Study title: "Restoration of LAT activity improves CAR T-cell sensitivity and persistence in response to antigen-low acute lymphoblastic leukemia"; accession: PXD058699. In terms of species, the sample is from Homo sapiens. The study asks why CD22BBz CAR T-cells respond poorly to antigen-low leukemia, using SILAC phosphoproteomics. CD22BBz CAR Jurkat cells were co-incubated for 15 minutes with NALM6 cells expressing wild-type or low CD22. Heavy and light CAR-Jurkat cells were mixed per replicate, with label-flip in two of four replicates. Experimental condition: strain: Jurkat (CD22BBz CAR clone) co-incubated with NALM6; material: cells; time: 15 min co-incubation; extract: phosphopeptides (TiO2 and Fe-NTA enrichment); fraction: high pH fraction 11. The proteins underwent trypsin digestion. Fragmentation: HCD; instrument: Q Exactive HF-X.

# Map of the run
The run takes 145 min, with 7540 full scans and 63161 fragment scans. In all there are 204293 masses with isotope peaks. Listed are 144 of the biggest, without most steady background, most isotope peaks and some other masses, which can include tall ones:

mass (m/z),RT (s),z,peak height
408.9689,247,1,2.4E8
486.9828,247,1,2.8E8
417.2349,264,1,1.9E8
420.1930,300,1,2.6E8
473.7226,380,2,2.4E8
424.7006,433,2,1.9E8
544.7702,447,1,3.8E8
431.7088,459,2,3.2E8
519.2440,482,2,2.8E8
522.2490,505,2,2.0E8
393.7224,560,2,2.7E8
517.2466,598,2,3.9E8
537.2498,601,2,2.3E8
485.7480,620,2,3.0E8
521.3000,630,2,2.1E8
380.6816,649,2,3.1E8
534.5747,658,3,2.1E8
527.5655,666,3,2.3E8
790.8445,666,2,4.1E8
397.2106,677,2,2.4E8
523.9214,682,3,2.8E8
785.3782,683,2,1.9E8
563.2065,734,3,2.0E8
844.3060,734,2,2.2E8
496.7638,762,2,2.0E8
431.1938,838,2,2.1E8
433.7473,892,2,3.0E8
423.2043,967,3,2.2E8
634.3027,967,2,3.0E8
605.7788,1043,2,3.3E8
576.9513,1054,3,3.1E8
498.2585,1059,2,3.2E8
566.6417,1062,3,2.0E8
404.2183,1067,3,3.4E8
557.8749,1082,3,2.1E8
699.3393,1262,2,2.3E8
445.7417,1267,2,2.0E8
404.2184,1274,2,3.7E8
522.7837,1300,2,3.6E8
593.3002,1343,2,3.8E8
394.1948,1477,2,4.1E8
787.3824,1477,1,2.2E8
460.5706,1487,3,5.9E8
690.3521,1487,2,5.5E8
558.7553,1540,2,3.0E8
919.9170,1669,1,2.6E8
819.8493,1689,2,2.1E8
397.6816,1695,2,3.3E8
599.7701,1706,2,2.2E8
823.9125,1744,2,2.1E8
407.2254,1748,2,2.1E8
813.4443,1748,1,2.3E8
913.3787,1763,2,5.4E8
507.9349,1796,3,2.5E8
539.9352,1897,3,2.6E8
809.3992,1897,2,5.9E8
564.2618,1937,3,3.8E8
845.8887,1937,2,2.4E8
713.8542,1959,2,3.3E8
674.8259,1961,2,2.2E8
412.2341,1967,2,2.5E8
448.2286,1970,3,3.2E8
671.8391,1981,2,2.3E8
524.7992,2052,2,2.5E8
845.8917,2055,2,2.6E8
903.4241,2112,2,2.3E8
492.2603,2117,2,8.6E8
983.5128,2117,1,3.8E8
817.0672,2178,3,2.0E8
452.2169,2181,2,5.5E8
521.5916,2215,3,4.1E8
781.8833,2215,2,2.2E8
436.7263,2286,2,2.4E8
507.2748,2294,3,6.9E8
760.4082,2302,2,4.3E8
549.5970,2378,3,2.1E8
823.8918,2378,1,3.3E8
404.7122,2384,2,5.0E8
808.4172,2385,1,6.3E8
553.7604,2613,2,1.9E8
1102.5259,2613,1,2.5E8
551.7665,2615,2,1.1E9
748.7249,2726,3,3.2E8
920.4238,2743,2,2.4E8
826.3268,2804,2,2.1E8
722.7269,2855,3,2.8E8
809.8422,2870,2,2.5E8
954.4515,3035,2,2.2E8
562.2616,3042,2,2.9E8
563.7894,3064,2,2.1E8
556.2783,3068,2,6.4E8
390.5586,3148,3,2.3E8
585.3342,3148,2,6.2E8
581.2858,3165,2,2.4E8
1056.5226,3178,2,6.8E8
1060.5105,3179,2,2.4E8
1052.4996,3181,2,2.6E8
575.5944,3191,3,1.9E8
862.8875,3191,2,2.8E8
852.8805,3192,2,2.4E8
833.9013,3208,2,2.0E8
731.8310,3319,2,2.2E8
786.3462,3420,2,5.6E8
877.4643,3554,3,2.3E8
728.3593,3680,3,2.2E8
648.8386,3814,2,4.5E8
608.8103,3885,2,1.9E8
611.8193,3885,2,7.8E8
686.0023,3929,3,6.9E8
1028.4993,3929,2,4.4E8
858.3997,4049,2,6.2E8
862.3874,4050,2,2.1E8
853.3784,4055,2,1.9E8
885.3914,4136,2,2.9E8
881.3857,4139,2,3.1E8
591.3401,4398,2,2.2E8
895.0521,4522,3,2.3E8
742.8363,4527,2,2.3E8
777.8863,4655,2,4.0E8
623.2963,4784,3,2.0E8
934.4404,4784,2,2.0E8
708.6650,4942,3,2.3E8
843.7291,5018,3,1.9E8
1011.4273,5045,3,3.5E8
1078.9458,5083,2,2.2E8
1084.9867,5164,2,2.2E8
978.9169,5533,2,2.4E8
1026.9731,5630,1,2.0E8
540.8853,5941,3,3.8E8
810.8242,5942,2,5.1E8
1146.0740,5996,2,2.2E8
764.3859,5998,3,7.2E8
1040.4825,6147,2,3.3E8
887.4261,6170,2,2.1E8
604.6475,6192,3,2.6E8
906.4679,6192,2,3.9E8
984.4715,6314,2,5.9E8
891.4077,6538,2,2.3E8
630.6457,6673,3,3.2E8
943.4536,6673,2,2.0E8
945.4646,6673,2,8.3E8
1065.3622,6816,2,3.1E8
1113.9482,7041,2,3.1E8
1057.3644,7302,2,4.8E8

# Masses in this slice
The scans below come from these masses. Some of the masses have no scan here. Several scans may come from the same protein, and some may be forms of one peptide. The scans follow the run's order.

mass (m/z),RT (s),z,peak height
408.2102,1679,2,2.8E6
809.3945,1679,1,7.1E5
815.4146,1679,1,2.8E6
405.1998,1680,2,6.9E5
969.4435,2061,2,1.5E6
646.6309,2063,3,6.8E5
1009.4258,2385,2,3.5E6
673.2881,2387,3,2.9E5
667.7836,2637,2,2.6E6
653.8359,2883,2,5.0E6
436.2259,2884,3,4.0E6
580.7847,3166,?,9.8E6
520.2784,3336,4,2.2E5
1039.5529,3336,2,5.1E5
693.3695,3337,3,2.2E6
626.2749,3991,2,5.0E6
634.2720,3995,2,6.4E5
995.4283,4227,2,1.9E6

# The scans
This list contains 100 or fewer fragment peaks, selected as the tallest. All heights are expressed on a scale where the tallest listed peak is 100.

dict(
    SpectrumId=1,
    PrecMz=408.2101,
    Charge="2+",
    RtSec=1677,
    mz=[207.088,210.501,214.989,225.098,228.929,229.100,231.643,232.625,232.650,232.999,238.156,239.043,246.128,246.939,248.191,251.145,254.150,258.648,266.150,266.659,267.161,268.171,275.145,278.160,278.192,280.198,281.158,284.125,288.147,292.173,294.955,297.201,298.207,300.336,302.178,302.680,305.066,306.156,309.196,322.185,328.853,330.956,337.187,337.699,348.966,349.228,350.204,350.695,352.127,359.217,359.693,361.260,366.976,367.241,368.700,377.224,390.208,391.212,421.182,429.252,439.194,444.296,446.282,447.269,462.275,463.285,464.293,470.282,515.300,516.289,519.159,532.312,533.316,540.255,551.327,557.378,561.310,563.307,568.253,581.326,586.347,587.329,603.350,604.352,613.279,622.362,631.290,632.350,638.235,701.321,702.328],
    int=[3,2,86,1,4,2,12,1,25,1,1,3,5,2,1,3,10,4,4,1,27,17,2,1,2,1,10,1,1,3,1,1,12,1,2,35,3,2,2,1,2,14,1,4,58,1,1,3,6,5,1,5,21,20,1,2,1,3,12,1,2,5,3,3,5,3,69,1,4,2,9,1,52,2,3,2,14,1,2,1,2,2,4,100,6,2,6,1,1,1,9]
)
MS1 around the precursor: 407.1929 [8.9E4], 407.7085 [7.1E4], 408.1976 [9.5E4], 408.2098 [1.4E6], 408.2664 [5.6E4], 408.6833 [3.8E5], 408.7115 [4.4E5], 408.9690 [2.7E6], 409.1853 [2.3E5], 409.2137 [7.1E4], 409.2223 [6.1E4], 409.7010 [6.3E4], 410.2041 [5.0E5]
Proposed peptides: {"IAS[+79.9663]PVSR[+6.0201]": "almost certain, 99%"}
From: DNA polymerase alpha catalytic subunit (POLA1, P09884)
Interpreted peaks: 604.352 y6-H3PO4+, 464.293 y4+, 533.316 y5-H3PO4+, 302.680 y6-H3PO4++, 267.161 y5-H3PO4++, 232.650 y4++, 367.241 y3+, 268.171 y2+, 254.150 b3-H3PO4+, 702.328 y6+, 631.290 y5+, 352.127 b3+, 613.279 y5-H2O+, 359.217 prec-H3PO4++, 239.043 internal AS[+79.9663], 447.269 y4-NH3+, 251.145 y2-NH3+, 446.282 y4-H2O+, 349.228 y3-H2O+

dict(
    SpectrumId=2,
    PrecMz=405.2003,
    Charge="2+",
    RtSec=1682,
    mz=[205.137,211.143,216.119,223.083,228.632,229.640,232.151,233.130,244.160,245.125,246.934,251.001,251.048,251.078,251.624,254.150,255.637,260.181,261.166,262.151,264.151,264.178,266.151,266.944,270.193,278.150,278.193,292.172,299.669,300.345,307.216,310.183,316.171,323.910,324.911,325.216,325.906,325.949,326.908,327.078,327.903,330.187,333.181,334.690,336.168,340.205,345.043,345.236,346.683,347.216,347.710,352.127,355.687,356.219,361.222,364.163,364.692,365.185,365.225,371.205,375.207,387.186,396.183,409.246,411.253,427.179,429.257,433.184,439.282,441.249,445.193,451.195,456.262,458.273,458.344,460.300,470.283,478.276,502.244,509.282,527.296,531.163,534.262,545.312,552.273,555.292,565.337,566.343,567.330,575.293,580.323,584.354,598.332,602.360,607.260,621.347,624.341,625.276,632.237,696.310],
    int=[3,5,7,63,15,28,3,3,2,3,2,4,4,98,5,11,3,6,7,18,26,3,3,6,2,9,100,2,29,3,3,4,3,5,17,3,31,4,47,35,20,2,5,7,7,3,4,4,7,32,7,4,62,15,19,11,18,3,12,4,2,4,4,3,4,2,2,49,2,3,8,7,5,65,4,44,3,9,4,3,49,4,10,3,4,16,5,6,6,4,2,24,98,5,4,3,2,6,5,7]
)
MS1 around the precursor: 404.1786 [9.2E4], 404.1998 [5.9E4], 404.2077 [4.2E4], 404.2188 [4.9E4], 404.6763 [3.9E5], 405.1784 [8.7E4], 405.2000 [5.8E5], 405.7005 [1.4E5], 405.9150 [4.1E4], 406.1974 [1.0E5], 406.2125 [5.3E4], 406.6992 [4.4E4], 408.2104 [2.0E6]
Against scan 1, this peptide measures about 6.02 Da lighter. Recurring here: scan 1's b3+. Moved by the same mass, divided by the ion's charge: that scan's y2+ to 262.151, y3+ to 361.222, y4+ to 458.273, y4++ to 229.640, y5+ to 625.276.
Proposed peptides: {"IAS[+79.9663]PVSR": "almost certain, 99%"}
From: DNA polymerase alpha catalytic subunit (POLA1, P09884)
Interpreted peaks: 598.332 y6-H3PO4+, 458.273 y4+, 527.296 y5-H3PO4+, 299.669 y6-H3PO4++, 229.640 y4++, 264.151 y5-H3PO4++, 361.222 y3+, 262.151 y2+, 254.150 b3-H3PO4+, 696.310 y6+, 625.276 y5+, 352.127 b3+, 607.260 y5-H2O+, 441.249 y4-NH3+, 245.125 y2-NH3+

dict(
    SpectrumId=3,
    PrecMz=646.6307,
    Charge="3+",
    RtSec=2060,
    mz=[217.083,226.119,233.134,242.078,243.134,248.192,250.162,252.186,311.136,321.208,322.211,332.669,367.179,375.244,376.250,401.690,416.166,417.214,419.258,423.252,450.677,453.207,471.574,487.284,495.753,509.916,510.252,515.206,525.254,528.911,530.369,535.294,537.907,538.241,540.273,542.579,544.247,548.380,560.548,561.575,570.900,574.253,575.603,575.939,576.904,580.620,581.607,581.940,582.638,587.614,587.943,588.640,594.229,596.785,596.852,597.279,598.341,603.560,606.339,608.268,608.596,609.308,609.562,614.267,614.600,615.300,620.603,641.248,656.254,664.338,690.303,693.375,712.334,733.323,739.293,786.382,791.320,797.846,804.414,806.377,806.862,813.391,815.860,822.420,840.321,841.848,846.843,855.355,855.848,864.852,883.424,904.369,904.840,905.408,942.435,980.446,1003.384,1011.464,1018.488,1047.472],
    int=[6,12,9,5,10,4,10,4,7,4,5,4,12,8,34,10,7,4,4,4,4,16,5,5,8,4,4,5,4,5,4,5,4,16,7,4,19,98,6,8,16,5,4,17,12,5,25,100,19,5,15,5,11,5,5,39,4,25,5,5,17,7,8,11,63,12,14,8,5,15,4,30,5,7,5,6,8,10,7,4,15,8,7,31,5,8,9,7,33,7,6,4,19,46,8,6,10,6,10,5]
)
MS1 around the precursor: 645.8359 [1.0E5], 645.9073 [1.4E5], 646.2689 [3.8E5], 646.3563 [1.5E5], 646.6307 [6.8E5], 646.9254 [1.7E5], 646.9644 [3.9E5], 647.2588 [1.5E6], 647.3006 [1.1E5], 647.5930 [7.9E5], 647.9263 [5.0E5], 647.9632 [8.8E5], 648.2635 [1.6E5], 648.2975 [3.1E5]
Proposed peptides: {"SR[+6.0201]PTSEGS[+79.9663]DIESTEPQK[+4.0251]": "almost certain, 99%"}
From: La-related protein 7 (LARP7, Q4G0J3)
Interpreted peaks: 905.408 b9-H3PO4+, 376.250 y3+, 822.420 y7+, 693.375 y6+, 453.207 b9-H3PO4++, 664.338 b6+, 1018.488 b10-H3PO4+, 250.162 b2+, 1003.384 b9+, 233.134 b2-NH3+, 804.414 y7-H2O+, 487.284 y4-H2O+, 606.339 y5+, 535.294 b5+, 332.669 b6++

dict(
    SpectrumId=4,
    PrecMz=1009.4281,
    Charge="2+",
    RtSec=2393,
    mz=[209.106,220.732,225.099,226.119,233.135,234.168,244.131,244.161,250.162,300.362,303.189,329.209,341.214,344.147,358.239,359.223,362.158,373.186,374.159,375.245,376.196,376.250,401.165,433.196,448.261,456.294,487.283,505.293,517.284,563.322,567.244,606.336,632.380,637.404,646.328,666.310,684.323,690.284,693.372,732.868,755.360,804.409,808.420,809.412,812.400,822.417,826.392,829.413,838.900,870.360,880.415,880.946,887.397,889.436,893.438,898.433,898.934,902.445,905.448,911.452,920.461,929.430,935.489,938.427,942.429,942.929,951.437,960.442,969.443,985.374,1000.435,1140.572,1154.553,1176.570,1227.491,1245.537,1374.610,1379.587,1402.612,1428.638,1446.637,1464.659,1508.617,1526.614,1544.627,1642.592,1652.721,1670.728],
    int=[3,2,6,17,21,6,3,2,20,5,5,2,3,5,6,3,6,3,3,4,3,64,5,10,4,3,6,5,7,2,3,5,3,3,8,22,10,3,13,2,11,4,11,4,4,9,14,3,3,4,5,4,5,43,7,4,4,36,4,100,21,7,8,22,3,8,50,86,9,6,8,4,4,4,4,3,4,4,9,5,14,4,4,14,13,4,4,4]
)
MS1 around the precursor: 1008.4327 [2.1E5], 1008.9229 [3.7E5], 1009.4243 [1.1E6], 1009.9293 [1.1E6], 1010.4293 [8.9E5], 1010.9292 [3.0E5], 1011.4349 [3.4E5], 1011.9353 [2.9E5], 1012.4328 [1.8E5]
Relative to scan 3, this peptide measures about 79.97 Da heavier. Recurring here: scan 3's b2+, y3+, y5+, y6+ and y7+.
Proposed peptides: {"SR[+6.0201]PTS[+79.9663]EGS[+79.9663]DIESTEPQK[+4.0251]": "almost certain, 98%"}
From: La-related protein 7 (LARP7, Q4G0J3)
Interpreted peaks: 960.442 prec-H3PO4++, 376.250 y3+, 233.135 b2-NH3+, 250.162 b2+, 1544.627 b14-H3PO4+, 693.372 y6+, 822.417 y7+, 1000.435 prec-H2O++, 935.489 y8+, 646.328 b6-H3PO4+, 517.284 b5-H3PO4+, 358.239 y3-H2O+, 487.283 y4-H2O+, 985.374 b9-H3PO4+, 606.336 y5+, 505.293 y4+, 1670.728 y15-H3PO4+, 448.261 b4+, 870.360 b8-H3PO4+, 1176.570 y11-H3PO4+, 1227.491 b11-H3PO4+, 1642.592 b14+, 804.409 y7-H2O+, 359.223 y3-NH3+

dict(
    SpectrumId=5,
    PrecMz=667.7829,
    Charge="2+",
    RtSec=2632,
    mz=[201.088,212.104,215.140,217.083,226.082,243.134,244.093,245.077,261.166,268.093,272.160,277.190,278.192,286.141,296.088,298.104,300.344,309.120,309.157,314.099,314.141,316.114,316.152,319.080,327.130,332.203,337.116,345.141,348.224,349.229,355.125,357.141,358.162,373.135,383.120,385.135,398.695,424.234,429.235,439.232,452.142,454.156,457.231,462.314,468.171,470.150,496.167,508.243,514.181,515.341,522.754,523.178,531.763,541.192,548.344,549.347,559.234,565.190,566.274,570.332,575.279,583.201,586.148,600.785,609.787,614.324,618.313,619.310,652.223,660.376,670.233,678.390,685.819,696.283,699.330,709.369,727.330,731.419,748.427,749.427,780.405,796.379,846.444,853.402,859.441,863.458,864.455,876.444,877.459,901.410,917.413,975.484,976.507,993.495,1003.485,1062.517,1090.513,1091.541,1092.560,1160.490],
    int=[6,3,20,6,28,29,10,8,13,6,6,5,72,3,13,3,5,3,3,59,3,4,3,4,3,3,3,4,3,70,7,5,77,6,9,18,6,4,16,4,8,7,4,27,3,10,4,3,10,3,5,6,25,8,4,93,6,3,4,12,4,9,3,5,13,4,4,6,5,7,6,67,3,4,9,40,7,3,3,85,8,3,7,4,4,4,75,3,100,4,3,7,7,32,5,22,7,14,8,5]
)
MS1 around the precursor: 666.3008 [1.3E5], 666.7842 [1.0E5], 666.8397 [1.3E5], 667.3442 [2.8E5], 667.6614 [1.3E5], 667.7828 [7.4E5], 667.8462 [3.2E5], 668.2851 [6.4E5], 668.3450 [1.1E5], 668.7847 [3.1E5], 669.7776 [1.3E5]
Proposed peptides: {"SSS[+79.9663]EDAESLAPR[+6.0201]": "almost certain, 99%"}
From: La-related protein 7 (LARP7, Q4G0J3)
Interpreted peaks: 549.347 y5+, 749.427 y7+, 864.455 y8+, 278.192 y2+, 349.229 y3+, 678.390 y6+, 993.495 y9+, 462.314 y4+, 531.763 y10-H3PO4++, 1062.517 y10-H3PO4+, 261.166 y2-NH3+, 244.093 b3-H3PO4+, 245.077 internal ED, 975.484 y9-H2O+, 660.376 y6-H2O+, 846.444 y8-H2O+, 272.160 internal SLA, 373.135 b4-H3PO4+, 217.083 internal ES, 201.088 internal AE, 1160.490 y10+, 316.114 internal EDA, 575.279 y11-H3PO4++, 332.203 y3-NH3+, 731.419 y7-H2O+, 298.104 internal EDA-H2O

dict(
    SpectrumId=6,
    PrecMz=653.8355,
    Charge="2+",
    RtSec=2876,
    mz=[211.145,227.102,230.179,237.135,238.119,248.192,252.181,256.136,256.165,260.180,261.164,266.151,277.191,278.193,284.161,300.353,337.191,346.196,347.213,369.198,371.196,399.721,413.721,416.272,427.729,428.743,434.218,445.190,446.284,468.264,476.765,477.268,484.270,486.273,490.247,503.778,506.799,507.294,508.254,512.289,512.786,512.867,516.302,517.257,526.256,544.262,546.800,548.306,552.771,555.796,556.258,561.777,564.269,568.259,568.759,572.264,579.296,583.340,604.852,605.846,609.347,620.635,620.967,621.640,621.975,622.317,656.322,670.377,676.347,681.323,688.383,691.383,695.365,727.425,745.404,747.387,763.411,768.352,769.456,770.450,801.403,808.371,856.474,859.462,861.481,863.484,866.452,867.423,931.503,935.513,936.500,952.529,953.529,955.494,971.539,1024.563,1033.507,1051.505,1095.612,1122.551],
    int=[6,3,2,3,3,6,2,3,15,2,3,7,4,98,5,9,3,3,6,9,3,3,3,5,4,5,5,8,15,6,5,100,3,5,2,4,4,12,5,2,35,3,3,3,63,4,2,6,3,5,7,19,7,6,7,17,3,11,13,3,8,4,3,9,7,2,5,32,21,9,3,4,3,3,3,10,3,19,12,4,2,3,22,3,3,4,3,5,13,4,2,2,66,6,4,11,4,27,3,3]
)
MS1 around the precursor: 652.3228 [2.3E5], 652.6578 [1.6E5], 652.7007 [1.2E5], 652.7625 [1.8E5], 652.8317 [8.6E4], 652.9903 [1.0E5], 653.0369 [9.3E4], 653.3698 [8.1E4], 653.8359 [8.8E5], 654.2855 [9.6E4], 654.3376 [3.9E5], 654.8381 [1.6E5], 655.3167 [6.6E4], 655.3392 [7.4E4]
Proposed peptides: {"LAAPSVSHVS[+79.9663]PR[+6.0201]": "almost certain, 99%"}
From: ATR-interacting protein (ATRIP, Q8WXE1)
Interpreted peaks: 477.268 y9-H3PO4++, 278.193 y2+, 953.529 y9-H3PO4+, 526.256 y9++, 512.786 y10-H3PO4++, 670.377 y6-H3PO4+, 1051.505 y9+, 856.474 y8-H3PO4+, 768.352 y6+, 561.777 y10++, 256.165 b3+, 446.284 y4-H3PO4+, 604.852 prec-H3PO4++, 931.503 b10-H3PO4+, 769.456 y7-H3PO4+, 1024.563 y10-H3PO4+, 583.340 y5-H3PO4+, 681.323 y5+, 445.190 y3+, 266.151 internal PSV-H2O, 548.306 y11-H3PO4++, 347.213 y3-H3PO4+, 284.161 internal PSV, 508.254 internal PSVSH, 428.743 y8-H3PO4++, 867.423 y7+, 434.218 y7++, 544.262 y4+, 1033.507 y9-H2O+, 517.257 y9-H2O++, 261.164 y2-NH3+, 1122.551 y10+, 371.196 internal PSVS, 763.411 b8+, 237.135 internal HV, 745.404 b8-H2O+, 1095.612 y11-H3PO4+, 552.771 y10-H2O++, 260.180 y2-H2O+

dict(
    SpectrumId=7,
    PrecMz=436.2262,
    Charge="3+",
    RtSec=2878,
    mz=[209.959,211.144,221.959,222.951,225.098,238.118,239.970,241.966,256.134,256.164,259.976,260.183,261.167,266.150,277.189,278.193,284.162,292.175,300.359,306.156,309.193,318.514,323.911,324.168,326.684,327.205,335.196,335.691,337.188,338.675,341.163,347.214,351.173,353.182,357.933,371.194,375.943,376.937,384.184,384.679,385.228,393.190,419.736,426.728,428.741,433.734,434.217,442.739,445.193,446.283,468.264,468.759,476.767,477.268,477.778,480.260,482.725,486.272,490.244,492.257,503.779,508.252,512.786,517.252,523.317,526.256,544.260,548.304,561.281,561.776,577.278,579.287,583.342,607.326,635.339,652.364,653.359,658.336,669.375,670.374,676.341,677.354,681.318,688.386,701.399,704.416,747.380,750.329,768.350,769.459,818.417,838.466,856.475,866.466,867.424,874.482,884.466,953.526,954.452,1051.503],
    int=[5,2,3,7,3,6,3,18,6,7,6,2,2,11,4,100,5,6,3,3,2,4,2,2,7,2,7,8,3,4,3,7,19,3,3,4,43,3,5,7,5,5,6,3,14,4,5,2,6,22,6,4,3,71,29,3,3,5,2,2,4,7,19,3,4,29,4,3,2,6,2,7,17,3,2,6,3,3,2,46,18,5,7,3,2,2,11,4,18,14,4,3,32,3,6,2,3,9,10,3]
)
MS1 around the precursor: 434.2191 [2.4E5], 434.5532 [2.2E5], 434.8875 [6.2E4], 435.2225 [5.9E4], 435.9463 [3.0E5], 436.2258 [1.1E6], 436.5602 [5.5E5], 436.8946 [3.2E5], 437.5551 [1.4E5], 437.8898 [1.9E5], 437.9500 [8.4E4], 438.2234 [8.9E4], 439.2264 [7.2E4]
The same neutral mass as scan 6, at another charge and at about the same time. The peaks in common include that scan's y4+, y5+, y6+, y7+, y7++, y9+, y9++ and y10++.
Proposed peptides: {"LAAPSVSHVS[+79.9663]PR[+6.0201]": "almost certain, 99%"}
From: ATR-interacting protein (ATRIP, Q8WXE1)
Interpreted peaks: 278.193 y2+, 477.268 y9-H3PO4++, 670.374 y6-H3PO4+, 856.475 y8-H3PO4+, 526.256 y9++, 446.283 y4-H3PO4+, 512.786 y10-H3PO4++, 351.173 y9+++, 768.350 y6+, 583.342 y5-H3PO4+, 428.741 y8-H3PO4++, 266.150 internal PSV-H2O, 954.452 y8+, 953.526 y9-H3PO4+, 335.691 y6-H3PO4++, 256.164 b3+, 681.318 y5+, 384.679 y6++, 508.252 internal PSVSH, 347.214 y3-H3PO4+, 867.424 y7+, 292.175 y5-H3PO4++, 561.776 y10++, 445.193 y3+, 385.228 y7-H3PO4++, 284.162 internal PSV, 434.217 y7++, 544.260 y4+, 371.194 internal PSVS, 548.304 y11-H3PO4++, 306.156 internal VSH-H2O, 225.098 internal SH, 607.326 internal PSVSHV, 1051.503 y9+, 341.163 y5++, 517.252 y9-H2O++, 324.168 internal VSH, 261.167 y2-NH3+, 260.183 y2-H2O+

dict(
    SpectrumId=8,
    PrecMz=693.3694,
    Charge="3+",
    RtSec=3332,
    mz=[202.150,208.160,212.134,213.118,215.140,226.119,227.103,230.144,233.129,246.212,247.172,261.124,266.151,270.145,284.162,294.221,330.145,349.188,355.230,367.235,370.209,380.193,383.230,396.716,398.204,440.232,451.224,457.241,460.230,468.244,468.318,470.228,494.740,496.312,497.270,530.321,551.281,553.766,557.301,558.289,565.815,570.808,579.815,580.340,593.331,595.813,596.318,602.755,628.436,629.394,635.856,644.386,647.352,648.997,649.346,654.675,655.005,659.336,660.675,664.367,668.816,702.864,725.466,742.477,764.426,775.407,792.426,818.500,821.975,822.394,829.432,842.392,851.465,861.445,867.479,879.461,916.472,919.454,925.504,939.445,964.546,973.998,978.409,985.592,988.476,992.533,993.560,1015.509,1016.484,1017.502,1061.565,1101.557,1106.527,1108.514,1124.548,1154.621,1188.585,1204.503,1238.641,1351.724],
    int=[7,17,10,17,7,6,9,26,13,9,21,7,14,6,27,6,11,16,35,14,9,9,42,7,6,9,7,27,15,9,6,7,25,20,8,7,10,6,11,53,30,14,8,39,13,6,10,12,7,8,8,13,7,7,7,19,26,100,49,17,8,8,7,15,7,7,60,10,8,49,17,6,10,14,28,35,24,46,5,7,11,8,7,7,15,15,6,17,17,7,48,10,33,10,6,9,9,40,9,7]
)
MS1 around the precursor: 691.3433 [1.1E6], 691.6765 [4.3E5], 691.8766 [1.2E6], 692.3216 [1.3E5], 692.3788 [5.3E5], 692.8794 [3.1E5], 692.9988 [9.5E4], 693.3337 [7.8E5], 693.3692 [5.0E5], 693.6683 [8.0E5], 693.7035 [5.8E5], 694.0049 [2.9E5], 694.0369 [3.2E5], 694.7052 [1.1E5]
Proposed peptides: {"K[+4.0251]NPSVVIK[+4.0251]PEAC[+57.0215]S[+79.9663]PQFGK[+4.0251]": "almost certain, 99%"}
From: ATR-interacting protein (ATRIP, Q8WXE1)
Interpreted peaks: 383.230 internal PSVV, 1204.503 y10+, 580.340 y5+, 355.230 y3+, 1106.527 y10-H3PO4+, 867.479 y16-H3PO4++, 284.162 internal PSV, 230.144 b2-NH3+, 916.472 y16++, 247.172 b2+, 496.312 internal PSVVI, 208.160 y2+, 742.477 b7+, 266.151 internal PSV-H2O, 602.755 y10++, 1238.641 y11-H3PO4+, 629.394 b6+, 668.816 y11++, 1351.724 y12-H3PO4+, 978.409 y8+, 530.321 b5+, 628.436 internal PSVVIK[+4.0251], 553.766 y10-H3PO4++, 398.204 internal NPSV

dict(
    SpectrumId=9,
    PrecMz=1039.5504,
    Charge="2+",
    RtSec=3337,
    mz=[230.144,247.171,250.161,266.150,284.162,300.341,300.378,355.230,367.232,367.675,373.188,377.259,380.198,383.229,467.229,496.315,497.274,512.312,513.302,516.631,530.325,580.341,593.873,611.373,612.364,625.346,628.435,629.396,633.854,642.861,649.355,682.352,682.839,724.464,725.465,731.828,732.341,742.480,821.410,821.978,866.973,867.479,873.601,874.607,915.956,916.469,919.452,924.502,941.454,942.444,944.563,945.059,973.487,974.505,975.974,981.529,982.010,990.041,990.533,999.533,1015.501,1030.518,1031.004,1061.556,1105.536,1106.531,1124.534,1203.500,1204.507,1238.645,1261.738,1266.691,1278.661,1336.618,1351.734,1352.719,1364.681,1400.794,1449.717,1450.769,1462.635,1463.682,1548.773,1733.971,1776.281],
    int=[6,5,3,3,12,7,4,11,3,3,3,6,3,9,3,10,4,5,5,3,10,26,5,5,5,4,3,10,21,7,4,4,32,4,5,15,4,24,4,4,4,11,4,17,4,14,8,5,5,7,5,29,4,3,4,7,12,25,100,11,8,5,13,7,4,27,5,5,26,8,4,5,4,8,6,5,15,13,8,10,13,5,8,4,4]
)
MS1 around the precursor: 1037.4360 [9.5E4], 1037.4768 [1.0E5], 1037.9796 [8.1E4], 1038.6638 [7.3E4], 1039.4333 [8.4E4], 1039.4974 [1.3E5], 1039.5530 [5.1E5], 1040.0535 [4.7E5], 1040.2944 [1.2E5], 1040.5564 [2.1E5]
The same neutral mass as scan 8, in a different charge state and at about the same time. The peaks in common include scan 8's b2+, b5+, b6+, b7+, y3+, y5+, y10+ and y16++.
Proposed peptides: {"K[+4.0251]NPSVVIK[+4.0251]PEAC[+57.0215]S[+79.9663]PQFGK[+4.0251]": "almost certain, 99%"}
From: ATR-interacting protein (ATRIP, Q8WXE1)
Interpreted peaks: 1106.531 y10-H3PO4+, 580.341 y5+, 1204.507 y10+, 742.480 b7+, 874.607 b8+, 916.469 y16++, 1400.794 b13-H3PO4+, 284.162 internal PSV, 355.230 y3+, 867.479 y16-H3PO4++, 629.396 b6+, 530.325 b5+, 496.315 internal PSVVI, 383.229 internal PSVV, 1238.645 y11-H3PO4+, 1336.618 y11+, 1449.717 y12+, 1548.773 y13+, 230.144 b2-NH3+, 1351.734 y12-H3PO4+, 612.364 b6-NH3+, 247.171 b2+, 924.502 y17-H3PO4++, 512.312 b5-H2O+, 513.302 b5-NH3+, 1733.971 y16-H3PO4+, 973.487 y17++, 724.464 b7-H2O+, 649.355 y6-H3PO4+, 266.150 internal PSV-H2O, 628.435 internal PSVVIK[+4.0251], 373.188 internal PQF

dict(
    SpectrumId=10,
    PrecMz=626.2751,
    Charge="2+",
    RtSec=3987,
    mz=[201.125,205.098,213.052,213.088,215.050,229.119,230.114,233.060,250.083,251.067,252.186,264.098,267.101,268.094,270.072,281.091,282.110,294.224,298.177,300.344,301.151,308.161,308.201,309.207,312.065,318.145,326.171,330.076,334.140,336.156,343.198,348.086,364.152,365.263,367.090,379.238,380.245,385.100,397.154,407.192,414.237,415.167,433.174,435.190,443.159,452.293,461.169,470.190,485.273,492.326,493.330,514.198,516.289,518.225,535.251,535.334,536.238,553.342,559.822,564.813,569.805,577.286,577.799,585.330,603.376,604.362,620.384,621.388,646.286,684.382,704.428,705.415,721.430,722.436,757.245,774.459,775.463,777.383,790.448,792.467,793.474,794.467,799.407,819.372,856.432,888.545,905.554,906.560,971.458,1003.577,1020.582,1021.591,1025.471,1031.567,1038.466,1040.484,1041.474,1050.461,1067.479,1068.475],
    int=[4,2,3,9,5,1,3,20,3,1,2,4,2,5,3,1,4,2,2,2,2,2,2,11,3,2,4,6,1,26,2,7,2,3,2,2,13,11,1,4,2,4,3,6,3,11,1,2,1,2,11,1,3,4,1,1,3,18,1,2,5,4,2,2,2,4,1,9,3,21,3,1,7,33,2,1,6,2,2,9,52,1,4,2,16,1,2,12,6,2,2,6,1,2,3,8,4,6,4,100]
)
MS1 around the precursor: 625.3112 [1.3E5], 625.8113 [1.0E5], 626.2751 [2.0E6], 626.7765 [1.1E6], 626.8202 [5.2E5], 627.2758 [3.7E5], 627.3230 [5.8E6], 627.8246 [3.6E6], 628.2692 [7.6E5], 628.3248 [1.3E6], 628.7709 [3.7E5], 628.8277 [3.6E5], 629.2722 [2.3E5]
Proposed peptides: {"LS[+79.9663]DGDMTSALR[+6.0201]": "almost certain, 99%"}
From: ATR-interacting protein (ATRIP, Q8WXE1)
Interpreted peaks: 684.382 y6+, 553.342 y5+, 856.432 y8+, 452.293 y4+, 1040.484 y10-H3PO4+, 971.458 y9+, 799.407 y7+, 577.286 prec-H3PO4++, 365.263 y3+, 294.224 y2+, 470.190 b5-H3PO4+, 281.091 b2+, 535.334 y5-H2O+

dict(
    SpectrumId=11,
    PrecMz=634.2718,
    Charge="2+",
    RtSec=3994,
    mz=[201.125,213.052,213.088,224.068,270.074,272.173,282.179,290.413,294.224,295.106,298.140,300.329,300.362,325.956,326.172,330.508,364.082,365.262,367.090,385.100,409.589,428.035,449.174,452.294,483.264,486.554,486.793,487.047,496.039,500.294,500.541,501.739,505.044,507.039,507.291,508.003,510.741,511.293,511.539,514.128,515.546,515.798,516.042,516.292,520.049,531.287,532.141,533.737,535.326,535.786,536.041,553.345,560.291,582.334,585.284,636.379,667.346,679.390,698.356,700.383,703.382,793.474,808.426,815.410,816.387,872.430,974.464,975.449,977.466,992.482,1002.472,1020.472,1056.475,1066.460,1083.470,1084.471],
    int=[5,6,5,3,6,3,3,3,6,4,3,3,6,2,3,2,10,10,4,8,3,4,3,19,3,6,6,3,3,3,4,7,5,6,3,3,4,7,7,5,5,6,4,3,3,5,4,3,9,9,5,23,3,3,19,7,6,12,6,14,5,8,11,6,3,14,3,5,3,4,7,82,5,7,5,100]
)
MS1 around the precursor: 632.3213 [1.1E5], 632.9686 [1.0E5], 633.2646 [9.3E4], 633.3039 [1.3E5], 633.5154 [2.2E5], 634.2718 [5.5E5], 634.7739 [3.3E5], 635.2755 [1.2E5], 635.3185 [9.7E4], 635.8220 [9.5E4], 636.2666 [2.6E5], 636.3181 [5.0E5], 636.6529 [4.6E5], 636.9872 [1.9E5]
Compared with scan 10, this peptide measures about 15.99 Da heavier. The peaks in common include scan 10's y2+, y3+, y4+ and y5+. Moved by the same mass: scan 10's y6+ to 700.383, y7+ to 815.410, y8+ to 872.430.
Proposed peptides: {"LS[+79.9663]DGDM[+15.9949]TSALR[+6.0201]": "almost certain, 99%"}
From: ATR-interacting protein (ATRIP, Q8WXE1)
Interpreted peaks: 553.345 y5+, 585.284 prec-H3PO4++, 452.294 y4+, 872.430 y8+, 700.383 y6+, 808.426 y8-CH4SO+, 365.262 y3+, 535.326 y5-H2O+, 636.379 y6-CH4SO+, 815.410 y7+, 294.224 y2+, 1056.475 y10-H3PO4+, 298.140 b3-H3PO4+

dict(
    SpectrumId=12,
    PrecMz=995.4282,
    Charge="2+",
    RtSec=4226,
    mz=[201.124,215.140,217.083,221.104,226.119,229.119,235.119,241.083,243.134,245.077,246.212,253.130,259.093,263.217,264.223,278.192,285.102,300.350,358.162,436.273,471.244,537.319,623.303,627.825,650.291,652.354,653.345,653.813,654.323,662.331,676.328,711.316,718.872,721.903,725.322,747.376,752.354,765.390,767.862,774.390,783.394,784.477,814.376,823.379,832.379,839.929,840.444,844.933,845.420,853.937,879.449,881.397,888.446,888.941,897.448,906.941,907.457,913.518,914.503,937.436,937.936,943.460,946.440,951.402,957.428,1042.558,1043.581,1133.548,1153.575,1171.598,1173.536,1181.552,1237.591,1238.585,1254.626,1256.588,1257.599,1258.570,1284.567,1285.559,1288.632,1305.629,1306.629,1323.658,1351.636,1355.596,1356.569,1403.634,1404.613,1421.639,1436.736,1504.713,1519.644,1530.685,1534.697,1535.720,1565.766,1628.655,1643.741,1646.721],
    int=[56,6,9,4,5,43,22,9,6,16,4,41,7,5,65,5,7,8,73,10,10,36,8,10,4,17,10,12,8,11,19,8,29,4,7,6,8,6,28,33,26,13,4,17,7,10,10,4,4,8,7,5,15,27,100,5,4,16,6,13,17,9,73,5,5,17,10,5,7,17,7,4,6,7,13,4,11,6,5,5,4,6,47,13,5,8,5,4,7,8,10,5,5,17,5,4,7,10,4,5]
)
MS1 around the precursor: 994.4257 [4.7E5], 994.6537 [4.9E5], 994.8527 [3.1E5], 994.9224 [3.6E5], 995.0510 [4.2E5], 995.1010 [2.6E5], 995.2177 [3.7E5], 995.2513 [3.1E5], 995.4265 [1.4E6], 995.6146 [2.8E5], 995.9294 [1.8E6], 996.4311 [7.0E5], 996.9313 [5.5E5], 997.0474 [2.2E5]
Proposed peptides: {"DIEIS[+79.9663]T[+79.9663]EEEK[+4.0251]DTGDLK[+4.0251]": "almost certain, 99%"}
From: La-related protein 7 (LARP7, Q4G0J3)
Interpreted peaks: 946.440 prec-H3PO4++, 358.162 b3+, 264.223 y2+, 201.124 a2+, 229.119 b2+, 537.319 y5+, 767.862 y13-H3PO4++, 888.941 y15-H3PO4++, 652.354 y6+, 1171.598 y10+, 1042.558 y9+, 913.518 y8+, 784.477 y7+, 1254.626 y11-H3PO4+, 627.825 y11-H3PO4++, 436.273 y4+, 1628.655 b14-H3PO4+, 471.244 b4+, 241.083 internal EE-H2O, 217.083 internal DT, 711.316 y12-H3PO4++, 1421.639 y12-H3PO4+, 1153.575 y10-H2O+, 832.379 y14-H3PO4++, 259.093 internal EE, 215.140 internal IE-CO, 243.134 internal IE, 1534.697 y13-H3PO4+, 246.212 y2-H2O+

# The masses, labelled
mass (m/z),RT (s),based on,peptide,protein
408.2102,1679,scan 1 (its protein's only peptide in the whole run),IAS[+79.9663]PVSR[+6.0201],POLA1 (rests on one peptide)
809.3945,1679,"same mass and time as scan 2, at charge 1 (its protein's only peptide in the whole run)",IAS[+79.9663]PVSR,POLA1 (rests on one peptide)
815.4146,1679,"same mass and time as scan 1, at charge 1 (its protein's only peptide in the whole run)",IAS[+79.9663]PVSR[+6.0201],POLA1 (rests on one peptide)
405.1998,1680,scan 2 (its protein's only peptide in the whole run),IAS[+79.9663]PVSR,POLA1 (rests on one peptide)
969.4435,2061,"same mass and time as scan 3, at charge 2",SR[+6.0201]PTSEGS[+79.9663]DIESTEPQK[+4.0251],LARP7
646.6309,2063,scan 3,SR[+6.0201]PTSEGS[+79.9663]DIESTEPQK[+4.0251],LARP7
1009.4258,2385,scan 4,SR[+6.0201]PTS[+79.9663]EGS[+79.9663]DIESTEPQK[+4.0251],LARP7
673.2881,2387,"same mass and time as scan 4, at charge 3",SR[+6.0201]PTS[+79.9663]EGS[+79.9663]DIESTEPQK[+4.0251],LARP7
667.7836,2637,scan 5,SSS[+79.9663]EDAESLAPR[+6.0201],LARP7
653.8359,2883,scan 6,LAAPSVSHVS[+79.9663]PR[+6.0201],ATRIP
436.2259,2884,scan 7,LAAPSVSHVS[+79.9663]PR[+6.0201],ATRIP
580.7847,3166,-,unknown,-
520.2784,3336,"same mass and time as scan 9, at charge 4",K[+4.0251]NPSVVIK[+4.0251]PEAC[+57.0215]S[+79.9663]PQFGK[+4.0251],ATRIP
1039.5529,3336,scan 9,K[+4.0251]NPSVVIK[+4.0251]PEAC[+57.0215]S[+79.9663]PQFGK[+4.0251],ATRIP
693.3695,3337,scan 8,K[+4.0251]NPSVVIK[+4.0251]PEAC[+57.0215]S[+79.9663]PQFGK[+4.0251],ATRIP
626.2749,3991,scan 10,LS[+79.9663]DGDMTSALR[+6.0201],ATRIP
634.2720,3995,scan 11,LS[+79.9663]DGDM[+15.9949]TSALR[+6.0201],ATRIP
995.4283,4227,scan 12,DIEIS[+79.9663]T[+79.9663]EEEK[+4.0251]DTGDLK[+4.0251],LARP7

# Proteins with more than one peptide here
- Scans 3, 4, 5 and 12: 3 peptides of La-related protein 7 (LARP7, Q4G0J3). These scans cover residues 254-270, 298-309 and 333-348 of its 582 residues.
- Scans 6, 7, 8, 9, 10 and 11: 3 peptides of ATR-interacting protein (ATRIP, Q8WXE1). These scans cover residues 215-244 and 517-527 of its 791 residues.